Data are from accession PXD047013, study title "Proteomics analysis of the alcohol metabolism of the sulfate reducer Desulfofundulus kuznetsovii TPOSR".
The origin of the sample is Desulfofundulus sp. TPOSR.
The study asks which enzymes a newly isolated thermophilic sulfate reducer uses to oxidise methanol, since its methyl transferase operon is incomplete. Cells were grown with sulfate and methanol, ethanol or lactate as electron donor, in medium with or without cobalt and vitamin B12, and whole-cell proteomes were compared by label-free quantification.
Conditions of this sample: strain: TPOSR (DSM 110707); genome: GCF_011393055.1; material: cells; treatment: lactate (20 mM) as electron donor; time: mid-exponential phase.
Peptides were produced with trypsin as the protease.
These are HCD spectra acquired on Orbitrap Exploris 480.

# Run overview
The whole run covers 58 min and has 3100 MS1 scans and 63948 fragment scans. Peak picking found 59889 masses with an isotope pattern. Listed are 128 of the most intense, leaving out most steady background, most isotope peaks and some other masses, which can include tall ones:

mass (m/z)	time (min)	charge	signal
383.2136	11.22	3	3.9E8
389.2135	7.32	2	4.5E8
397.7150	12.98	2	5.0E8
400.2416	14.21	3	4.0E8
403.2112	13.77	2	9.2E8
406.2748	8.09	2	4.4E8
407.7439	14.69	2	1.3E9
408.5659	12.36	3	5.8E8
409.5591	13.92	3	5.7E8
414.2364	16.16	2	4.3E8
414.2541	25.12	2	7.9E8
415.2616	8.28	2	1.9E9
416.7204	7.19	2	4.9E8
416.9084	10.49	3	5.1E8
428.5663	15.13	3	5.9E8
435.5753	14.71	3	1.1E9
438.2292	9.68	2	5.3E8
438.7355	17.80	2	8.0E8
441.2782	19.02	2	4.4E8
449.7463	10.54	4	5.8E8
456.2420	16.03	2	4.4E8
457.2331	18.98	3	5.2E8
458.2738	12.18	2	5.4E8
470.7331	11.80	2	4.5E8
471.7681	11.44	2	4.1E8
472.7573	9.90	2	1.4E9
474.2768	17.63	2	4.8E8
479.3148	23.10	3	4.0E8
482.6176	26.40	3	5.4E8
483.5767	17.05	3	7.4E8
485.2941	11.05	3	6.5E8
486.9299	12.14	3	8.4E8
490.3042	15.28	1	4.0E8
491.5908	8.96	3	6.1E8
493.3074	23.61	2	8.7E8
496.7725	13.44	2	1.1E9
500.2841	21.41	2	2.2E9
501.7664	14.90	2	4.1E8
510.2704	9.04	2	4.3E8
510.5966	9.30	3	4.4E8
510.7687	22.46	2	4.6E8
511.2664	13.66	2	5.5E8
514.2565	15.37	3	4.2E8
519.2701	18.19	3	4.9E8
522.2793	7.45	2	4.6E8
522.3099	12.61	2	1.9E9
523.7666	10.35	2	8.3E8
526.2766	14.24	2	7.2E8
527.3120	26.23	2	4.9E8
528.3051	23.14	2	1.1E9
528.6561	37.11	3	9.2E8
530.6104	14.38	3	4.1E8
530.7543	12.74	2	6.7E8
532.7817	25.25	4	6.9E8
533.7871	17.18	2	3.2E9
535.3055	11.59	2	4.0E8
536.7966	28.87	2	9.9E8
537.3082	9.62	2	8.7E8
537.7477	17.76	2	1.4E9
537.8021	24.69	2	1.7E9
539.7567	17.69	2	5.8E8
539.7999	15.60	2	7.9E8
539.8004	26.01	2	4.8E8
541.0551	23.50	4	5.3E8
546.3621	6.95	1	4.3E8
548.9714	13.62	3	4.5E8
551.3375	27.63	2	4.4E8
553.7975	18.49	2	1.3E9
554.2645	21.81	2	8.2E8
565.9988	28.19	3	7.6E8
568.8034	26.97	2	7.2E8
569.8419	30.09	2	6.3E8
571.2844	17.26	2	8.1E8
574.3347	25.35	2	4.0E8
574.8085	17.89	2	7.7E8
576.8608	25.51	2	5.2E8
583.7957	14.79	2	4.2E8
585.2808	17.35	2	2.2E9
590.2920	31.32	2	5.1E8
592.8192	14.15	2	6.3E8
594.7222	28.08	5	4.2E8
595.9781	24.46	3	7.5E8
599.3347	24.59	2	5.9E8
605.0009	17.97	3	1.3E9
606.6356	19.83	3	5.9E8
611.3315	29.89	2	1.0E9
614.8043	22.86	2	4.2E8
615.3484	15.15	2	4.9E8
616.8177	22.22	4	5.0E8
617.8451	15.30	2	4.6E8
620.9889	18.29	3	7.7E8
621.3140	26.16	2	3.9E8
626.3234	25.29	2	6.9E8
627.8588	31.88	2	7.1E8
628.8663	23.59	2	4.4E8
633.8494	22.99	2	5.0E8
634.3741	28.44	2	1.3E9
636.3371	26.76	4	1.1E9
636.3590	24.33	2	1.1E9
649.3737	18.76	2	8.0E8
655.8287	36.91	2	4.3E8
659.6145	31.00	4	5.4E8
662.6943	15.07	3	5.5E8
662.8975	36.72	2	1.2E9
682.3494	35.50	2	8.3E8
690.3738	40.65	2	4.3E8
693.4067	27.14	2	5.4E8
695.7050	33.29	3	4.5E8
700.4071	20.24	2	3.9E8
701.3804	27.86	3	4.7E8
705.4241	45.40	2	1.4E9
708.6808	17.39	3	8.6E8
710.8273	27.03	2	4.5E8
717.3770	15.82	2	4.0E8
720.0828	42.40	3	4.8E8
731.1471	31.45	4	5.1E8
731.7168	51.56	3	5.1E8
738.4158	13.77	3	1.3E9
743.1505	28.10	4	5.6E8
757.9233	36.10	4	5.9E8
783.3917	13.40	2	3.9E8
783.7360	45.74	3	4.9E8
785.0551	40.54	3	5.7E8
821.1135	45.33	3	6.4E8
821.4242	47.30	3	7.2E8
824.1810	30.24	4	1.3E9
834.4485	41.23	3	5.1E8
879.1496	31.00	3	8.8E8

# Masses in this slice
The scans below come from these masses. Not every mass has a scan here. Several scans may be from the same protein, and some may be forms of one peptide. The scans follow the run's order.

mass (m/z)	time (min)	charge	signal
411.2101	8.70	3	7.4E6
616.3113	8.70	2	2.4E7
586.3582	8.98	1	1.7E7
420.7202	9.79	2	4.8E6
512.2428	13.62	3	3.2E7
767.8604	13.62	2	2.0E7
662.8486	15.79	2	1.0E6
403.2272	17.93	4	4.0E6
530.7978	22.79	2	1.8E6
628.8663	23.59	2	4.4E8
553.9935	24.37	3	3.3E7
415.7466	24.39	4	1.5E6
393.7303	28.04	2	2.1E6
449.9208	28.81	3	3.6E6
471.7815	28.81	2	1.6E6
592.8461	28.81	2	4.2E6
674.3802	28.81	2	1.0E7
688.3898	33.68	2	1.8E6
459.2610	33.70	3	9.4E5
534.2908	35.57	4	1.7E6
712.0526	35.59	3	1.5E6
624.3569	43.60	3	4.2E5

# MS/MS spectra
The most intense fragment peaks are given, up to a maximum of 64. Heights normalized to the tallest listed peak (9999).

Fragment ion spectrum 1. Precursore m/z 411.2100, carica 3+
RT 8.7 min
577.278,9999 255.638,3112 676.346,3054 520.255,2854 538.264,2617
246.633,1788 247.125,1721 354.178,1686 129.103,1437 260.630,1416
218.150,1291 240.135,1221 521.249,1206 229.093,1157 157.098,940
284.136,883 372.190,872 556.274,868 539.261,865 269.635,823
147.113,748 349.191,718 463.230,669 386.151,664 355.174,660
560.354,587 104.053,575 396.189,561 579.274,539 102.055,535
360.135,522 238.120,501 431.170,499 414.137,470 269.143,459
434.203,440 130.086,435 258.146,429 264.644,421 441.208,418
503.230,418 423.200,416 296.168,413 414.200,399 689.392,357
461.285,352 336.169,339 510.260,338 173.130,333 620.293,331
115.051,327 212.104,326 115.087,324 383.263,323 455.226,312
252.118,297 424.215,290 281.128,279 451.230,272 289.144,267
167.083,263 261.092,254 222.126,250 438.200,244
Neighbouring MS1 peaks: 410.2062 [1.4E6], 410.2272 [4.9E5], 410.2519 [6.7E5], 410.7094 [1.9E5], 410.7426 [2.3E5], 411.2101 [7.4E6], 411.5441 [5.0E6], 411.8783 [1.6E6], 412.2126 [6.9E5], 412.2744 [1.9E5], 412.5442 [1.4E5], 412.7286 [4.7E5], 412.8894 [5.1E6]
ID: EKNPSVGGNMAK, 99%
Protein: 4Fe-4S dicluster domain-containing protein (GFC01_12465, A0A6N7ISM0, Desulfofundulus thermobenzoicus)
Peak identities: 102.06 -> a1; 104.05 -> imm(M); 115.05 -> int. GG; 129.10 -> y1-18; 130.09 -> y1-17; 147.11 -> y1; 157.10 -> int. VG; 212.10 -> int. NP; 218.15 -> y2; 229.09 -> int. GGN; 240.14 -> b2-18; 252.12 -> y5-17^2+; 258.15 -> b2; 260.63 -> y5^2+; 269.64 -> b5-18^2+; 289.14 -> y6^2+; 349.19 -> y3; 354.18 -> b3-18; 360.14 -> int. GGNM; 372.19 -> b3; 451.23 -> b4-18; 463.23 -> y4; 503.23 -> y5-17; 520.26 -> y5; 538.26 -> b5-18; 556.27 -> b5; 577.28 -> y6; 676.35 -> y7

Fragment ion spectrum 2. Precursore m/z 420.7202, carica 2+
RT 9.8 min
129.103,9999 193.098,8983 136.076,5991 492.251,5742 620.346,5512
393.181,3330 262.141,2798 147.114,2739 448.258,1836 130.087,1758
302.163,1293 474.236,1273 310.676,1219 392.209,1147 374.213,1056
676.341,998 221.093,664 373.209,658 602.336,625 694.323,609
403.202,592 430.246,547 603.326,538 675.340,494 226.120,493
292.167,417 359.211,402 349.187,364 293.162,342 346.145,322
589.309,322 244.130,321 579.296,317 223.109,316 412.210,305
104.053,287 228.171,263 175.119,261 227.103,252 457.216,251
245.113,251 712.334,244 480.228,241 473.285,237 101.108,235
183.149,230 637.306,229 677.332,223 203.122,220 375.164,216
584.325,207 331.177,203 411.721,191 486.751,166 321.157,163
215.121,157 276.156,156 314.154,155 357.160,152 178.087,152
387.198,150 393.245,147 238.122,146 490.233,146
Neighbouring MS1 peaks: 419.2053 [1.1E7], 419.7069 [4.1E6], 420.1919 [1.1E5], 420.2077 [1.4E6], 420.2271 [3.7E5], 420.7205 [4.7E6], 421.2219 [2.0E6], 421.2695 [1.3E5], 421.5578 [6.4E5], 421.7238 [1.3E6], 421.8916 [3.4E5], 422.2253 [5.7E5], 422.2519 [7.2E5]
ID: GYKVMDK, 99%
Protein: 4Fe-4S dicluster domain-containing protein (GFC01_12465, A0A6N7ISM0, Desulfofundulus thermobenzoicus)
Peak identities: 101.11 -> imm(K); 104.05 -> imm(M); 129.10 -> y1-18; 130.09 -> y1-17; 136.08 -> imm(Y); 147.11 -> y1; 193.10 -> a2; 221.09 -> b2; 228.17 -> int. KV; 244.13 -> y2-18; 245.11 -> y2-17; 262.14 -> y2; 292.17 -> int. YK; 302.16 -> y5-17^2+; 310.68 -> y5^2+; 331.18 -> b3-18; 346.15 -> int. VMD; 349.19 -> b3; 359.21 -> int. KVM; 392.21 -> y6^2+; 393.18 -> y3; 412.21 -> precursor-17^2+; 430.25 -> b4-18; 448.26 -> b4; 474.24 -> y4-18; 492.25 -> y4; 579.30 -> b5; 602.34 -> y5-18; 603.33 -> y5-17; 620.35 -> y5; 694.32 -> b6

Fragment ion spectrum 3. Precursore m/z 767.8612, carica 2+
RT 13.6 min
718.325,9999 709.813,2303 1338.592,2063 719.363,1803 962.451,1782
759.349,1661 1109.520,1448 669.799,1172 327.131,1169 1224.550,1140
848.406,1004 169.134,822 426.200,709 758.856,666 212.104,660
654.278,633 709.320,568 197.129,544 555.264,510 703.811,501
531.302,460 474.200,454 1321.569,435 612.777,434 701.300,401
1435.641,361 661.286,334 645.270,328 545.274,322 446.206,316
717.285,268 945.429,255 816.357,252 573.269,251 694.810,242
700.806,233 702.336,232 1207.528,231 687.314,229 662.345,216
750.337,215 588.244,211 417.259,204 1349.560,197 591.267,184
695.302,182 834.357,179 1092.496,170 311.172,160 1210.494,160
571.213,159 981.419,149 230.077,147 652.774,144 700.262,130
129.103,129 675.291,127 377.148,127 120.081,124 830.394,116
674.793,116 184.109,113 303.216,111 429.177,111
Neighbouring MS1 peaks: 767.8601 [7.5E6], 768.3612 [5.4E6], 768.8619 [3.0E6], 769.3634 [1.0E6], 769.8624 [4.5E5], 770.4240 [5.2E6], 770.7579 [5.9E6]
ID: VPNDFNEGMNNRK, 99%
Protein: 4Fe-4S dicluster domain-containing protein (GFC01_12465, A0A6N7ISM0, Desulfofundulus thermobenzoicus)
Peak identities: 120.08 -> imm(F); 129.10 -> y1-18; 169.13 -> a2; 184.11 -> int. PN-28; 197.13 -> b2; 212.10 -> int. PN; 230.08 -> int. ND; 303.22 -> y2; 311.17 -> b3; 327.13 -> int. PND; 377.15 -> int. NDF; 417.26 -> y3; 426.20 -> b4; 474.20 -> int. PNDF; 531.30 -> y4; 545.27 -> a5; 555.26 -> y9^2+; 573.27 -> b5; 588.24 -> int. PNDFN; 612.78 -> y10^2+; 661.29 -> y11-17^2+; 662.35 -> y5; 669.80 -> y11^2+; 687.31 -> b6; 694.81 -> b12^2+; 702.34 -> y6-17; 709.32 -> y12-18^2+; 709.81 -> y12-17^2+; 717.29 -> int. PNDFNE; 718.33 -> y12^2+; 719.36 -> y6; 758.86 -> precursor-18^2+; 759.35 -> precursor-17^2+; 816.36 -> b7; 830.39 -> y7-18; 848.41 -> y7; 945.43 -> y8-17; 962.45 -> y8; 1092.50 -> y9-17; 1109.52 -> y9; 1207.53 -> y10-17; 1224.55 -> y10; 1321.57 -> y11-17; 1338.59 -> y11; 1435.64 -> y12

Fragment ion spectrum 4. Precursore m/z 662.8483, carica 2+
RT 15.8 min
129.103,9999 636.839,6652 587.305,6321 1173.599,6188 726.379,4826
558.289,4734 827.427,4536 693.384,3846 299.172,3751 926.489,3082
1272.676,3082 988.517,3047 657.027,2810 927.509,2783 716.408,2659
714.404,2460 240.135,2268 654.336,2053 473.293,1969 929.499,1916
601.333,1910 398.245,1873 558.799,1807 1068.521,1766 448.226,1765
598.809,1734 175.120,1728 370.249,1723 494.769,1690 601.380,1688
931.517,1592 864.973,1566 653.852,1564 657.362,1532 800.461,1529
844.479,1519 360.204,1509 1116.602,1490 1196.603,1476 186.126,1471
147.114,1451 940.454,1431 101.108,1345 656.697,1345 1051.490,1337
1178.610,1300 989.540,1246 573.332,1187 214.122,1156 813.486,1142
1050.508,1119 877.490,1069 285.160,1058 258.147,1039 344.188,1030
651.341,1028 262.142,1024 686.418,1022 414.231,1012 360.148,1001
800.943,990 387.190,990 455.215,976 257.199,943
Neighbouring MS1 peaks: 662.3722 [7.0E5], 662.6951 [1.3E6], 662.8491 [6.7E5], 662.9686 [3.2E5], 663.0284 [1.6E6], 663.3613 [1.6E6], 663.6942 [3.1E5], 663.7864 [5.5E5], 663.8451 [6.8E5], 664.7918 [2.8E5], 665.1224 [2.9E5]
ID: KKQTYIDWDK, 90%
Protein: 4Fe-4S dicluster domain-containing protein (GFC01_12465, A0A6N7ISM0, Desulfofundulus thermobenzoicus)
Peak identities: 101.11 -> a1; 129.10 -> y1-18; 147.11 -> y1; 257.20 -> b2; 262.14 -> y2; 448.23 -> y3; 598.81 -> y9^2+; 653.85 -> precursor-18^2+; 654.34 -> precursor-17^2+; 877.49 -> b7; 940.45 -> y7; 1050.51 -> y8-18; 1051.49 -> y8-17; 1068.52 -> y8; 1178.61 -> b9; 1196.60 -> y9
Likely interfering peptide: KEETIIVGGAGSQDKINAR (3+, m/z 662.69): 175.12 -> y1; 258.15 -> b2; 360.20 -> y3; 387.19 -> b3; 473.29 -> y4; 813.49 -> b7; 844.48 -> y7; 1272.68 -> y13

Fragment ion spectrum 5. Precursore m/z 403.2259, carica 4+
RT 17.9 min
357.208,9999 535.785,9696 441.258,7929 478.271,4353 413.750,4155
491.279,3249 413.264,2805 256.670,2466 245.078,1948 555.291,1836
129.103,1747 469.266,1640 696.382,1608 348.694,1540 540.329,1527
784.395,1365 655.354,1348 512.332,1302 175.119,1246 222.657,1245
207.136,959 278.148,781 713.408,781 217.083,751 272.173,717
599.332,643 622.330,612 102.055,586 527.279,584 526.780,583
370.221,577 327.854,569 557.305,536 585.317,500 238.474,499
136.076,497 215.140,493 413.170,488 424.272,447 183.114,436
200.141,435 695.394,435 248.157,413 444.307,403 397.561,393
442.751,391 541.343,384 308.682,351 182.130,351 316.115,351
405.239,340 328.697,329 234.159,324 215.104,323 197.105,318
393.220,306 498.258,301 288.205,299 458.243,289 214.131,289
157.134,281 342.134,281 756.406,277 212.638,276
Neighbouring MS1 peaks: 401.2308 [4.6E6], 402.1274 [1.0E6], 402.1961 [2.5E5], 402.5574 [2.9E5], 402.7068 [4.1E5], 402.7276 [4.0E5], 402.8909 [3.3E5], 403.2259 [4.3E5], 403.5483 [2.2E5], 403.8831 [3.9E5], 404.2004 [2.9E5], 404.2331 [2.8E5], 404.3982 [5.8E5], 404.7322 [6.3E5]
ID: GRVGAVDELPGDRLR, 99%
Protein: 4Fe-4S dicluster domain-containing protein (GFC01_12465, A0A6N7ISM0, Desulfofundulus thermobenzoicus)
Peak identities: 102.06 -> imm(E); 175.12 -> y1; 197.11 -> b2-17; 214.13 -> b2; 215.10 -> int. VD; 217.08 -> int. DE-28; 222.66 -> y3^2+; 238.47 -> y6^3+; 245.08 -> int. DE; 288.21 -> y2; 308.68 -> y5^2+; 348.69 -> y6-17^2+; 357.21 -> y6^2+; 370.22 -> b4; 405.24 -> y7-17^2+; 413.26 -> a5; 413.75 -> y7^2+; 441.26 -> b5; 444.31 -> y3; 469.27 -> y8-18^2+; 478.27 -> y8^2+; 512.33 -> a6; 526.78 -> y9-18^2+; 527.28 -> y9-18^2+ isotope; 535.79 -> y9^2+; 540.33 -> b6; 585.32 -> y10^2+; 599.33 -> y5-17; 655.35 -> b7; 695.39 -> y6-18; 696.38 -> y6-17; 713.41 -> y6; 756.41 -> a8; 784.40 -> b8

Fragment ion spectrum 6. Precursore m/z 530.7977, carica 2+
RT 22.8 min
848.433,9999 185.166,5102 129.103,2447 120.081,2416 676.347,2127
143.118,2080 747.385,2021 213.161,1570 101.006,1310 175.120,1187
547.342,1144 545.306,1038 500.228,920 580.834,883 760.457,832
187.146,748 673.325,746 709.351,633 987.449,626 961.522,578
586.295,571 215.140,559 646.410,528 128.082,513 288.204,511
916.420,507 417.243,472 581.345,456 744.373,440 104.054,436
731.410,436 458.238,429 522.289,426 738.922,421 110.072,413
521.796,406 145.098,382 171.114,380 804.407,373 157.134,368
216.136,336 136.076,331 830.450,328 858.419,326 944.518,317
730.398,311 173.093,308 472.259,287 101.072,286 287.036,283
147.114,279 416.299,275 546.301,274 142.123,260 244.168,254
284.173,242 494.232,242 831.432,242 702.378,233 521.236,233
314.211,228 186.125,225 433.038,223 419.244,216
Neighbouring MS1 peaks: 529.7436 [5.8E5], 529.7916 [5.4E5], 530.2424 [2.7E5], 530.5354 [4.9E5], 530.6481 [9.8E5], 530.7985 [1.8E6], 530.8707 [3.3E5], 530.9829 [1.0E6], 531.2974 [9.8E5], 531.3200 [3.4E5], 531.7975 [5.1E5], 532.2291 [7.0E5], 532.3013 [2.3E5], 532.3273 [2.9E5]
ID: VITAMQLER, 99%
Protein: 4Fe-4S dicluster domain-containing protein (GFC01_12465, A0A6N7ISM0, Desulfofundulus thermobenzoicus)
Peak identities: 101.07 -> imm(Q); 104.05 -> imm(M); 145.10 -> int. TA-28; 173.09 -> int. TA; 175.12 -> y1; 185.17 -> a2; 187.15 -> int. IT-28; 213.16 -> b2; 215.14 -> int. IT; 314.21 -> b3; 417.24 -> y3; 472.26 -> y8-18^2+; 521.80 -> precursor-18^2+; 522.29 -> precursor-17^2+; 545.31 -> y4; 676.35 -> y5; 747.39 -> y6; 848.43 -> y7; 961.52 -> y8

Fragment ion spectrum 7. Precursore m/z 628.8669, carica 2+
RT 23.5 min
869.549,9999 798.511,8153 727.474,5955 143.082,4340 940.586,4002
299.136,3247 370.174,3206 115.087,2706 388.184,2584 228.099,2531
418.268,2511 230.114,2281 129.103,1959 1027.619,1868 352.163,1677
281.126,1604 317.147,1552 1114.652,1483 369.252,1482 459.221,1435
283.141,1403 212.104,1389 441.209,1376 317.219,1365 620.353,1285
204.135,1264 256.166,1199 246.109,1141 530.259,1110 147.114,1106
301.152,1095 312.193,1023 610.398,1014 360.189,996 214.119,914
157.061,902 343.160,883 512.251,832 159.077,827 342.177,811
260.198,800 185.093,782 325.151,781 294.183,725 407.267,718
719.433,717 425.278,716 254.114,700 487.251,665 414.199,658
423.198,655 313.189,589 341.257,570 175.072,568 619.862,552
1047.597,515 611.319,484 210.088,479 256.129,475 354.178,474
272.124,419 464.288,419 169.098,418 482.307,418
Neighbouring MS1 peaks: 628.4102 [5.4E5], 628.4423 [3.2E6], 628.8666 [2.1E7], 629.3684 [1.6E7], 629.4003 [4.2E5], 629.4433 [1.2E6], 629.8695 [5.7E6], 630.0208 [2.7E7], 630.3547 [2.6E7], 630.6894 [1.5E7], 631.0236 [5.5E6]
ID: AASSAAAVPLTLGK, 99%
Protein: a variant or close relative of 4Fe-4S dicluster domain-containing protein (GFC01_12465, A0A6N7ISM0, Desulfofundulus thermobenzoicus)
Peak identities: 115.09 -> a2; 129.10 -> y1-18; 143.08 -> b2; 147.11 -> y1; 157.06 -> int. SS-18; 159.08 -> int. AS; 175.07 -> int. SS; 204.14 -> y2; 212.10 -> b3-18; 214.12 -> int. AAA; 228.10 -> int. ASS-18; 230.11 -> b3; 246.11 -> int. ASS; 294.18 -> int. PLT-18; 299.14 -> b4-18; 301.15 -> int. SAAA; 312.19 -> int. PLT; 313.19 -> int. AAAV; 317.15 -> b4; 317.22 -> y3; 360.19 -> a5; 370.17 -> b5-18; 388.18 -> b5; 418.27 -> y4; 425.28 -> int. PLTL; 441.21 -> b6-18; 459.22 -> b6; 512.25 -> b7-18; 530.26 -> b7; 610.40 -> y6-18; 611.32 -> b8-18; 619.86 -> precursor-18^2+; 620.35 -> precursor-17^2+; 727.47 -> y7; 798.51 -> y8; 869.55 -> y9; 940.59 -> y10; 1027.62 -> y11; 1114.65 -> y12

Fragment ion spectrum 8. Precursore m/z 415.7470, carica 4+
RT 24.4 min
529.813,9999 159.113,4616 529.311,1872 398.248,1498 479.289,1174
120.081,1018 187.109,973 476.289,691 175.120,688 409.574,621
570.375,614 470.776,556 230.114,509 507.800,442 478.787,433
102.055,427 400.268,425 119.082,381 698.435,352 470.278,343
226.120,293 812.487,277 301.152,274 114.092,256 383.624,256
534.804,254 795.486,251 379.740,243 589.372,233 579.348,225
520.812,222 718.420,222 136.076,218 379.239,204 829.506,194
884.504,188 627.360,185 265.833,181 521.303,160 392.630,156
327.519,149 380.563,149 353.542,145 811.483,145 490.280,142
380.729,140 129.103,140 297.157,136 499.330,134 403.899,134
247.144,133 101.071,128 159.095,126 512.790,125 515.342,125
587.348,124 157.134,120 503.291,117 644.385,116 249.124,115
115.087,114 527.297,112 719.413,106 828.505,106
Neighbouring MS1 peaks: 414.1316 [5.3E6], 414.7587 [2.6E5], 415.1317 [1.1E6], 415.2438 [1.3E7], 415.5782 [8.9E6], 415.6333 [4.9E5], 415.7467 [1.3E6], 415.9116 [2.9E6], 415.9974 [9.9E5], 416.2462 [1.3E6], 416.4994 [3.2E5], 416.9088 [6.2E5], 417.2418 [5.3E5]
ID: KAIYIEFPQAVPKR, 99%
Protein: 4Fe-4S dicluster domain-containing protein (GFC01_12465, A0A6N7ISM0, Desulfofundulus thermobenzoicus)
Peak identities: 101.07 -> imm(Q); 102.06 -> imm(E); 120.08 -> imm(F); 136.08 -> imm(Y); 175.12 -> y1; 265.83 -> y7^3+; 398.25 -> y7^2+; 400.27 -> y3; 476.29 -> b4; 527.30 -> y9-18^2+; 570.38 -> y5; 589.37 -> b5; 698.44 -> y6; 718.42 -> b6; 795.49 -> y7

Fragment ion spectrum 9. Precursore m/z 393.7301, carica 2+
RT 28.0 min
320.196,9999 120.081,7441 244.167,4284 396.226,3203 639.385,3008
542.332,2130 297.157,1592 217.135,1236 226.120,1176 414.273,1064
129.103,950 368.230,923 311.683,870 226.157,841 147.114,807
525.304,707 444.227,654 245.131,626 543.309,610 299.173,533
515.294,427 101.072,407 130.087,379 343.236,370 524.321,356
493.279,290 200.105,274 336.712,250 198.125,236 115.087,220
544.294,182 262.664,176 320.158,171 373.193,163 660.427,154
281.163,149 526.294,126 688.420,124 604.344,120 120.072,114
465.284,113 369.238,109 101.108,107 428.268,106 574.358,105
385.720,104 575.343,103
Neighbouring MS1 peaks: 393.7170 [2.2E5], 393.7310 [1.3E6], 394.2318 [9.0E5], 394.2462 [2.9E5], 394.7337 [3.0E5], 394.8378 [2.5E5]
ID: FPQAVPK, 99%
Protein: 4Fe-4S dicluster domain-containing protein (GFC01_12465, A0A6N7ISM0, Desulfofundulus thermobenzoicus)
Peak identities: 101.07 -> imm(Q); 101.11 -> imm(K); 120.08 -> imm(F); 129.10 -> y1-18; 130.09 -> y1-17; 147.11 -> y1; 198.13 -> int. PQ-28; 200.11 -> int. QA; 217.14 -> a2; 226.12 -> int. PQ; 226.16 -> y2-18; 244.17 -> y2; 245.13 -> b2; 297.16 -> int. PQA; 299.17 -> int. QAV; 311.68 -> y6-17^2+; 320.20 -> y6^2+; 343.24 -> y3; 373.19 -> b3; 396.23 -> int. PQAV; 414.27 -> y4; 444.23 -> b4; 493.28 -> int. PQAVP; 525.30 -> y5-17; 542.33 -> y5; 639.39 -> y6

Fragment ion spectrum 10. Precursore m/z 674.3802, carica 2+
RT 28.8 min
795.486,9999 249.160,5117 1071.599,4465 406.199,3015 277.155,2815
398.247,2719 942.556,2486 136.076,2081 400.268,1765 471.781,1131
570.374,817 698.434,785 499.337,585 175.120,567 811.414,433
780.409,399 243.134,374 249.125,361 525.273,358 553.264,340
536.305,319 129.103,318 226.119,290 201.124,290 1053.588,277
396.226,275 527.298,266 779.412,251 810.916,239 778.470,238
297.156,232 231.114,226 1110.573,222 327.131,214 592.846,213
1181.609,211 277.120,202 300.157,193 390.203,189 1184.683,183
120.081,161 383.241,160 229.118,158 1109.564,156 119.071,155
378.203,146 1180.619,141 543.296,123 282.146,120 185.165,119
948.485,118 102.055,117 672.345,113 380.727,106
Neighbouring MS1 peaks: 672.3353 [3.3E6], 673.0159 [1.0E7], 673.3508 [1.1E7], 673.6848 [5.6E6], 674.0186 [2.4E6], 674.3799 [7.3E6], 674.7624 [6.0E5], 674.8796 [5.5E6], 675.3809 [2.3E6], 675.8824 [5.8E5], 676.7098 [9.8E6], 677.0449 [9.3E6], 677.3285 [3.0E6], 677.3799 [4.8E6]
Relative to scan 8, the neutral mass is about 312.21 Da lighter. Shared peaks include scan 8's y1, y3, y5, y6, y7 and y7^2+. Moved by the same mass: that scan's b5 to 277.16 (b2 here), b6 to 406.20 (b3 here).
ID: YIEFPQAVPKR, 99%
Protein: 4Fe-4S dicluster domain-containing protein (GFC01_12465, A0A6N7ISM0, Desulfofundulus thermobenzoicus)
Peak identities: 102.06 -> imm(E); 120.08 -> imm(F); 136.08 -> imm(Y); 175.12 -> y1; 226.12 -> int. PQ; 243.13 -> int. IE; 249.13 -> int. EF-28; 249.16 -> a2; 277.12 -> int. EF; 277.16 -> b2; 297.16 -> int. PQA; 378.20 -> a3; 383.24 -> y3-17; 390.20 -> int. IEF; 396.23 -> int. PQAV; 398.25 -> y7^2+; 400.27 -> y3; 406.20 -> b3; 471.78 -> y8^2+; 499.34 -> y4; 525.27 -> a4; 527.30 -> y9-18^2+; 536.31 -> y9^2+; 553.26 -> b4; 570.37 -> y5; 592.85 -> y10^2+; 698.43 -> y6; 795.49 -> y7; 942.56 -> y8; 948.49 -> b8; 1053.59 -> y9-18; 1071.60 -> y9; 1184.68 -> y10

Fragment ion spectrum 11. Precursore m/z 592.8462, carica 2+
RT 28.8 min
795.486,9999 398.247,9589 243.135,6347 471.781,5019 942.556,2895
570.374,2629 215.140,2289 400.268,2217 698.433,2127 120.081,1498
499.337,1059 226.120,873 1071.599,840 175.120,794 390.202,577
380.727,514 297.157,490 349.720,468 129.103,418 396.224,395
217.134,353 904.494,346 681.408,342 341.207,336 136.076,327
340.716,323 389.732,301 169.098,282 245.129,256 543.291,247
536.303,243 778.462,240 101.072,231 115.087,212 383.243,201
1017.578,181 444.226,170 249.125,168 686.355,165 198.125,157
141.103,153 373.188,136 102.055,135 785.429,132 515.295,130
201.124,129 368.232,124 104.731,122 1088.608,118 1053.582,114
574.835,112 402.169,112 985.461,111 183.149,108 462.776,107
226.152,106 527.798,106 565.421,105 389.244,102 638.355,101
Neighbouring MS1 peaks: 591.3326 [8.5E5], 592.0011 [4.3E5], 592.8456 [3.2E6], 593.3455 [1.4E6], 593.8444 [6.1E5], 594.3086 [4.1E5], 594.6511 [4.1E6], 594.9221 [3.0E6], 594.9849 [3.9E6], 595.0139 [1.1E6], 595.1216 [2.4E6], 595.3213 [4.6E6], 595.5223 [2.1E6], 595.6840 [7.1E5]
Against scan 10, the neutral mass is about 163.07 Da lighter. The two peak together, so the shorter may have broken off the longer in the ion source. Shared peaks include that scan's y5, y6, y7, y7^2+, y8, y8^2+, y9 and y9^2+. Moved by the same mass: scan 10's b3 to 243.14 (b2 here), b4 to 390.20 (b3 here), b8 to 785.43 (b7 here).
ID: IEFPQAVPKR, 99%
Protein: 4Fe-4S dicluster domain-containing protein (GFC01_12465, A0A6N7ISM0, Desulfofundulus thermobenzoicus)
Peak identities: 101.07 -> imm(Q); 102.06 -> imm(E); 120.08 -> imm(F); 175.12 -> y1; 198.13 -> int. PQ-28; 215.14 -> a2; 217.13 -> int. FP-28; 226.12 -> int. PQ; 243.14 -> b2; 245.13 -> int. FP; 297.16 -> int. PQA; 341.21 -> y6-17^2+; 349.72 -> y6^2+; 373.19 -> int. FPQ; 383.24 -> y3-17; 389.73 -> y7-17^2+; 390.20 -> b3; 396.22 -> int. PQAV; 398.25 -> y7^2+; 400.27 -> y3; 444.23 -> int. FPQA; 471.78 -> y8^2+; 499.34 -> y4; 536.30 -> y9^2+; 570.37 -> y5; 681.41 -> y6-17; 686.36 -> b6; 698.43 -> y6; 778.46 -> y7-17; 785.43 -> b7; 795.49 -> y7; 942.56 -> y8; 1053.58 -> y9-18; 1071.60 -> y9

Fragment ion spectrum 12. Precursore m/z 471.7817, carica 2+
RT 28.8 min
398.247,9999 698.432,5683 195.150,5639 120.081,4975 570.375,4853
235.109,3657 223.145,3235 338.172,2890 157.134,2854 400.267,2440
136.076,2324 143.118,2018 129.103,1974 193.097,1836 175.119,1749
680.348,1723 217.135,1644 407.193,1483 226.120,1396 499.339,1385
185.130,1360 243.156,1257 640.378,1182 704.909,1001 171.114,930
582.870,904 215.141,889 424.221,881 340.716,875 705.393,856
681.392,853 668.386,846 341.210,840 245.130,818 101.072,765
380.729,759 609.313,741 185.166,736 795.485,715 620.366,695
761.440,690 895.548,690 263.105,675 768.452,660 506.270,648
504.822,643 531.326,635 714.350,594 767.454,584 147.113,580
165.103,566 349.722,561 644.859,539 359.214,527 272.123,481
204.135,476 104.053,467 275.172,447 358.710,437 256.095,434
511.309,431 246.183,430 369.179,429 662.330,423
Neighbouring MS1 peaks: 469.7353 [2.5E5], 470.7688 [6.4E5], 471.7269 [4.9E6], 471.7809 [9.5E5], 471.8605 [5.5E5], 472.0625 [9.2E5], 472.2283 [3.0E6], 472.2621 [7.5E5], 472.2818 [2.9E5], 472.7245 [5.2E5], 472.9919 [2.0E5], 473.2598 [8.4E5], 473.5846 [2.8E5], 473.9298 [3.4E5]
Against scan 9, this peptide measures about 156.10 Da heavier. The peaks in common include that scan's b2. Moved by the same mass: that scan's y2 to 400.27 (y3 here), y3 to 499.34 (y4 here), y4 to 570.38 (y5 here), y5 to 698.43 (y6 here), y6 to 795.49 (y7 here).
ID: FPQAVPKR, 99%
Protein: 4Fe-4S dicluster domain-containing protein (GFC01_12465, A0A6N7ISM0, Desulfofundulus thermobenzoicus)
Peak identities: 101.07 -> imm(Q); 120.08 -> imm(F); 175.12 -> y1; 217.14 -> a2; 245.13 -> b2; 341.21 -> y6-17^2+; 349.72 -> y6^2+; 398.25 -> y7^2+; 400.27 -> y3; 499.34 -> y4; 570.38 -> y5; 698.43 -> y6; 768.45 -> b7; 795.49 -> y7

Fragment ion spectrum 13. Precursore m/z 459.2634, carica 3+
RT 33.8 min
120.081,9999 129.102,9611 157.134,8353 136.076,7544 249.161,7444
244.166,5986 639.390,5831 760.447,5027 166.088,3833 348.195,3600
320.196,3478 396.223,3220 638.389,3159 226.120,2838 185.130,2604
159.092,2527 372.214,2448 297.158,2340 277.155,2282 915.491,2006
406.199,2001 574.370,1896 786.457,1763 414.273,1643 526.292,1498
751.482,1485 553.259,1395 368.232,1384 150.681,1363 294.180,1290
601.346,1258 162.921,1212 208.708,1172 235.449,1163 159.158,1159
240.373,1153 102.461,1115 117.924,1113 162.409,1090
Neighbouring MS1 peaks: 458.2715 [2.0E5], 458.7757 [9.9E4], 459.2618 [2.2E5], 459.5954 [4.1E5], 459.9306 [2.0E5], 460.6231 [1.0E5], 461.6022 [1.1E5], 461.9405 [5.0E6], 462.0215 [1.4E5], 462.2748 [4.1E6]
Relative to scan 9, this peptide measures about 589.32 Da heavier. Recurring here: that scan's y2, y4, y6 and y6^2+.
ID: AIYIEFPQAVPK, 99%
Protein: 4Fe-4S dicluster domain-containing protein (GFC01_12465, A0A6N7ISM0, Desulfofundulus thermobenzoicus)
Peak identities: 120.08 -> imm(F); 129.10 -> y1-18; 136.08 -> imm(Y); 157.13 -> a2; 185.13 -> b2; 226.12 -> int. PQ; 244.17 -> y2; 249.16 -> int. IY-28; 277.16 -> int. IY; 297.16 -> int. PQA; 320.20 -> y6^2+; 348.20 -> b3; 406.20 -> int. YIE; 414.27 -> y4; 639.39 -> y6; 786.46 -> y7; 915.49 -> y8

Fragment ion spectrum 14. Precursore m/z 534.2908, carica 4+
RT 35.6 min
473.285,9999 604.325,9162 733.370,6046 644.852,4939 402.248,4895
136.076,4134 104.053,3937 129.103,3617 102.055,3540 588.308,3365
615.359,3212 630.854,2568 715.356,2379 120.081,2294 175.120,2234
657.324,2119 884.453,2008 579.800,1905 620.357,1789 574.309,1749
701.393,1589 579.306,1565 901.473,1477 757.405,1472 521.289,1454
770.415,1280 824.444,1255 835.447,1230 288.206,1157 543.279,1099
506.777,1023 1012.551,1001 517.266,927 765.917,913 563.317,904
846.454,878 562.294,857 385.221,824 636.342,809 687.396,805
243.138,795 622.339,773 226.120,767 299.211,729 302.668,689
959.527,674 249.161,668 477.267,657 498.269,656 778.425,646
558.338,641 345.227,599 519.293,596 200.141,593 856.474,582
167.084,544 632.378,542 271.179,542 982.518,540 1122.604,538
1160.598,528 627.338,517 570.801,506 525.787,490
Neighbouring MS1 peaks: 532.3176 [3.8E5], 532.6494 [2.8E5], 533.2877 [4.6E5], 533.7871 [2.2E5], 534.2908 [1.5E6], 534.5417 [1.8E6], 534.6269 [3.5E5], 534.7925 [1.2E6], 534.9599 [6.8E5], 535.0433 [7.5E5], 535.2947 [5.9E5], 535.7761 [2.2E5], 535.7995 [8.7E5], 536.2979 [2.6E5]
ID: KAVEDGGLNKYLLEMANIR, 99%
Protein: 4Fe-4S dicluster domain-containing protein (GFC01_12465, A0A6N7ISM0, Desulfofundulus thermobenzoicus)
Peak identities: 102.06 -> imm(E); 104.05 -> imm(M); 136.08 -> imm(Y); 175.12 -> y1; 200.14 -> b2; 271.18 -> y2-17; 288.21 -> y2; 299.21 -> b3; 302.67 -> y5^2+; 385.22 -> y3-17; 402.25 -> y3; 473.29 -> y4; 498.27 -> b10-17^2+; 506.78 -> b10^2+; 519.29 -> int. LNKY; 543.28 -> b5; 579.31 -> b11-18^2+; 579.80 -> b11-17^2+; 588.31 -> b11^2+; 604.33 -> y5; 636.34 -> b12-17^2+; 644.85 -> b12^2+; 657.32 -> b7; 701.39 -> b13^2+; 715.36 -> y6-18; 733.37 -> y6; 757.41 -> b14-17^2+; 765.92 -> b14^2+; 770.42 -> b8; 846.45 -> y7; 884.45 -> b9; 1012.55 -> b10; 1122.60 -> y9

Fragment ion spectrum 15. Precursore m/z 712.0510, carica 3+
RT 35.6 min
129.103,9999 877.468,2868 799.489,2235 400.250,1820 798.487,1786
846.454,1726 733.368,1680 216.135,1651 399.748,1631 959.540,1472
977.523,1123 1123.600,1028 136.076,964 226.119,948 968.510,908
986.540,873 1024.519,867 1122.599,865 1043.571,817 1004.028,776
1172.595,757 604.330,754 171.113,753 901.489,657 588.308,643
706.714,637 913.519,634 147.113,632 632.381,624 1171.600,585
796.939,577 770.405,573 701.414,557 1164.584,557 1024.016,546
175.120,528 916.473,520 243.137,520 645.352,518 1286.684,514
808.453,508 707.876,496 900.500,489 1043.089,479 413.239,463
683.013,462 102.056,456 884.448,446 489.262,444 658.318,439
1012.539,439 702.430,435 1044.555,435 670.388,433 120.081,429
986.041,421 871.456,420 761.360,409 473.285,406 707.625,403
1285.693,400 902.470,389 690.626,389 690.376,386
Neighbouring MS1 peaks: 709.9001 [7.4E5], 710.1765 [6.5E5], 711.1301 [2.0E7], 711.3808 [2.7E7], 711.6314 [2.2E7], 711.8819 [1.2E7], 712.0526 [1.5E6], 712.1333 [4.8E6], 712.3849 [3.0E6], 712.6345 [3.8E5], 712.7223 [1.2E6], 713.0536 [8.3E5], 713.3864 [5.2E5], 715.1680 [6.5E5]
Same neutral mass as scan 14, at another charge and at about the same time. The peaks in common include that scan's b10, b11^2+, y1, y4, y5, y6, y7 and y9.
ID: KAVEDGGLNKYLLEMANIR, 99%
Protein: 4Fe-4S dicluster domain-containing protein (GFC01_12465, A0A6N7ISM0, Desulfofundulus thermobenzoicus)
Peak identities: 102.06 -> imm(E); 136.08 -> imm(Y); 175.12 -> y1; 473.29 -> y4; 588.31 -> b11^2+; 604.33 -> y5; 733.37 -> y6; 770.41 -> b8; 846.45 -> y7; 884.45 -> b9; 959.54 -> y8; 1012.54 -> b10; 1122.60 -> y9; 1123.60 -> y9 isotope

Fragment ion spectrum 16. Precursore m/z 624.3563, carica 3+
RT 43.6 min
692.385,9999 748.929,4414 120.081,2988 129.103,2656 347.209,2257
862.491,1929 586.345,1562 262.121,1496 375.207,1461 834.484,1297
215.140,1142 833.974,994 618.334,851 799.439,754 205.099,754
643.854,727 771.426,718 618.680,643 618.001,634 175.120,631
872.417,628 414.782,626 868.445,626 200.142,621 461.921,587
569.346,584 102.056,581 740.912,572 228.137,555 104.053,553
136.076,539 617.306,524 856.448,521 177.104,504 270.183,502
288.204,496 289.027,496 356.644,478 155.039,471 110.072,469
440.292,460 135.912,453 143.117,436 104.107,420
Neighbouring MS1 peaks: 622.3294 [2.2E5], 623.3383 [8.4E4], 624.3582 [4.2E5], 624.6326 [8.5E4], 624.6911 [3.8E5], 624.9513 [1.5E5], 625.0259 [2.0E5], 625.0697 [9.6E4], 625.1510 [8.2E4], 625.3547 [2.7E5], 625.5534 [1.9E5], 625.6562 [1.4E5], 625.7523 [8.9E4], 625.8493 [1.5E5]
ID: FGGILPDDLDLITGRLR, 99%
Protein: Competence/damage-inducible protein A (GFC01_10210, A0A6N7ISY6, Desulfofundulus thermobenzoicus)
Peak identities: 120.08 -> imm(F); 175.12 -> y1; 177.10 -> a2; 205.10 -> b2; 215.14 -> int. IT; 228.14 -> int. GGI; 262.12 -> b3; 288.20 -> y2; 347.21 -> a4; 375.21 -> b4; 414.78 -> y7^2+; 586.35 -> y10^2+; 618.68 -> precursor-17^3+; 643.85 -> y11^2+; 692.39 -> y12^2+; 748.93 -> y13^2+; 833.97 -> y15^2+; 862.49 -> y16^2+

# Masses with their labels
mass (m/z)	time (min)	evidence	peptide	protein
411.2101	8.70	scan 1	EKNPSVGGNMAK	4Fe-4S dicluster domain-containing protein (A0A6N7ISM0)
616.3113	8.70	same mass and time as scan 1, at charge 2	EKNPSVGGNMAK	4Fe-4S dicluster domain-containing protein (A0A6N7ISM0)
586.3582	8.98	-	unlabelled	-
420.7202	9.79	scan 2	GYKVMDK	4Fe-4S dicluster domain-containing protein (A0A6N7ISM0)
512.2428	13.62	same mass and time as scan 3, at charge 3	VPNDFNEGMNNRK	4Fe-4S dicluster domain-containing protein (A0A6N7ISM0)
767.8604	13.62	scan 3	VPNDFNEGMNNRK	4Fe-4S dicluster domain-containing protein (A0A6N7ISM0)
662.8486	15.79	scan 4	KKQTYIDWDK	4Fe-4S dicluster domain-containing protein (A0A6N7ISM0)
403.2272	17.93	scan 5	GRVGAVDELPGDRLR	4Fe-4S dicluster domain-containing protein (A0A6N7ISM0)
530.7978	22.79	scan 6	VITAMQLER	4Fe-4S dicluster domain-containing protein (A0A6N7ISM0)
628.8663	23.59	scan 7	AASSAAAVPLTLGK	a variant or close relative of 4Fe-4S dicluster domain-containing protein (A0A6N7ISM0)
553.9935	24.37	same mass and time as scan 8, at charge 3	KAIYIEFPQAVPKR	4Fe-4S dicluster domain-containing protein (A0A6N7ISM0)
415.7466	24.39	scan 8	KAIYIEFPQAVPKR	4Fe-4S dicluster domain-containing protein (A0A6N7ISM0)
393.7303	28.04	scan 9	FPQAVPK	4Fe-4S dicluster domain-containing protein (A0A6N7ISM0)
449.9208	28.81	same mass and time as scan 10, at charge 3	YIEFPQAVPKR	4Fe-4S dicluster domain-containing protein (A0A6N7ISM0)
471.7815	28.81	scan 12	FPQAVPKR	4Fe-4S dicluster domain-containing protein (A0A6N7ISM0)
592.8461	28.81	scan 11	IEFPQAVPKR	4Fe-4S dicluster domain-containing protein (A0A6N7ISM0)
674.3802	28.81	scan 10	YIEFPQAVPKR	4Fe-4S dicluster domain-containing protein (A0A6N7ISM0)
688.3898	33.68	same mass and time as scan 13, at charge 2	AIYIEFPQAVPK	4Fe-4S dicluster domain-containing protein (A0A6N7ISM0)
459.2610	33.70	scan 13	AIYIEFPQAVPK	4Fe-4S dicluster domain-containing protein (A0A6N7ISM0)
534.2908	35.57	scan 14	KAVEDGGLNKYLLEMANIR	4Fe-4S dicluster domain-containing protein (A0A6N7ISM0)
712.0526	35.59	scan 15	KAVEDGGLNKYLLEMANIR	4Fe-4S dicluster domain-containing protein (A0A6N7ISM0)
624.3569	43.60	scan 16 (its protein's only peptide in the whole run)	FGGILPDDLDLITGRLR	Competence/damage-inducible protein A (A0A6N7ISY6) (rests on one peptide)

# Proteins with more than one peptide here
- Scans 1, 2, 3, 4, 5, 6, 7, 8, 9, 10, 11, 12, 13, 14 and 15: 14 peptides of 4Fe-4S dicluster domain-containing protein (GFC01_12465, A0A6N7ISM0, Desulfofundulus thermobenzoicus) or of its close relatives.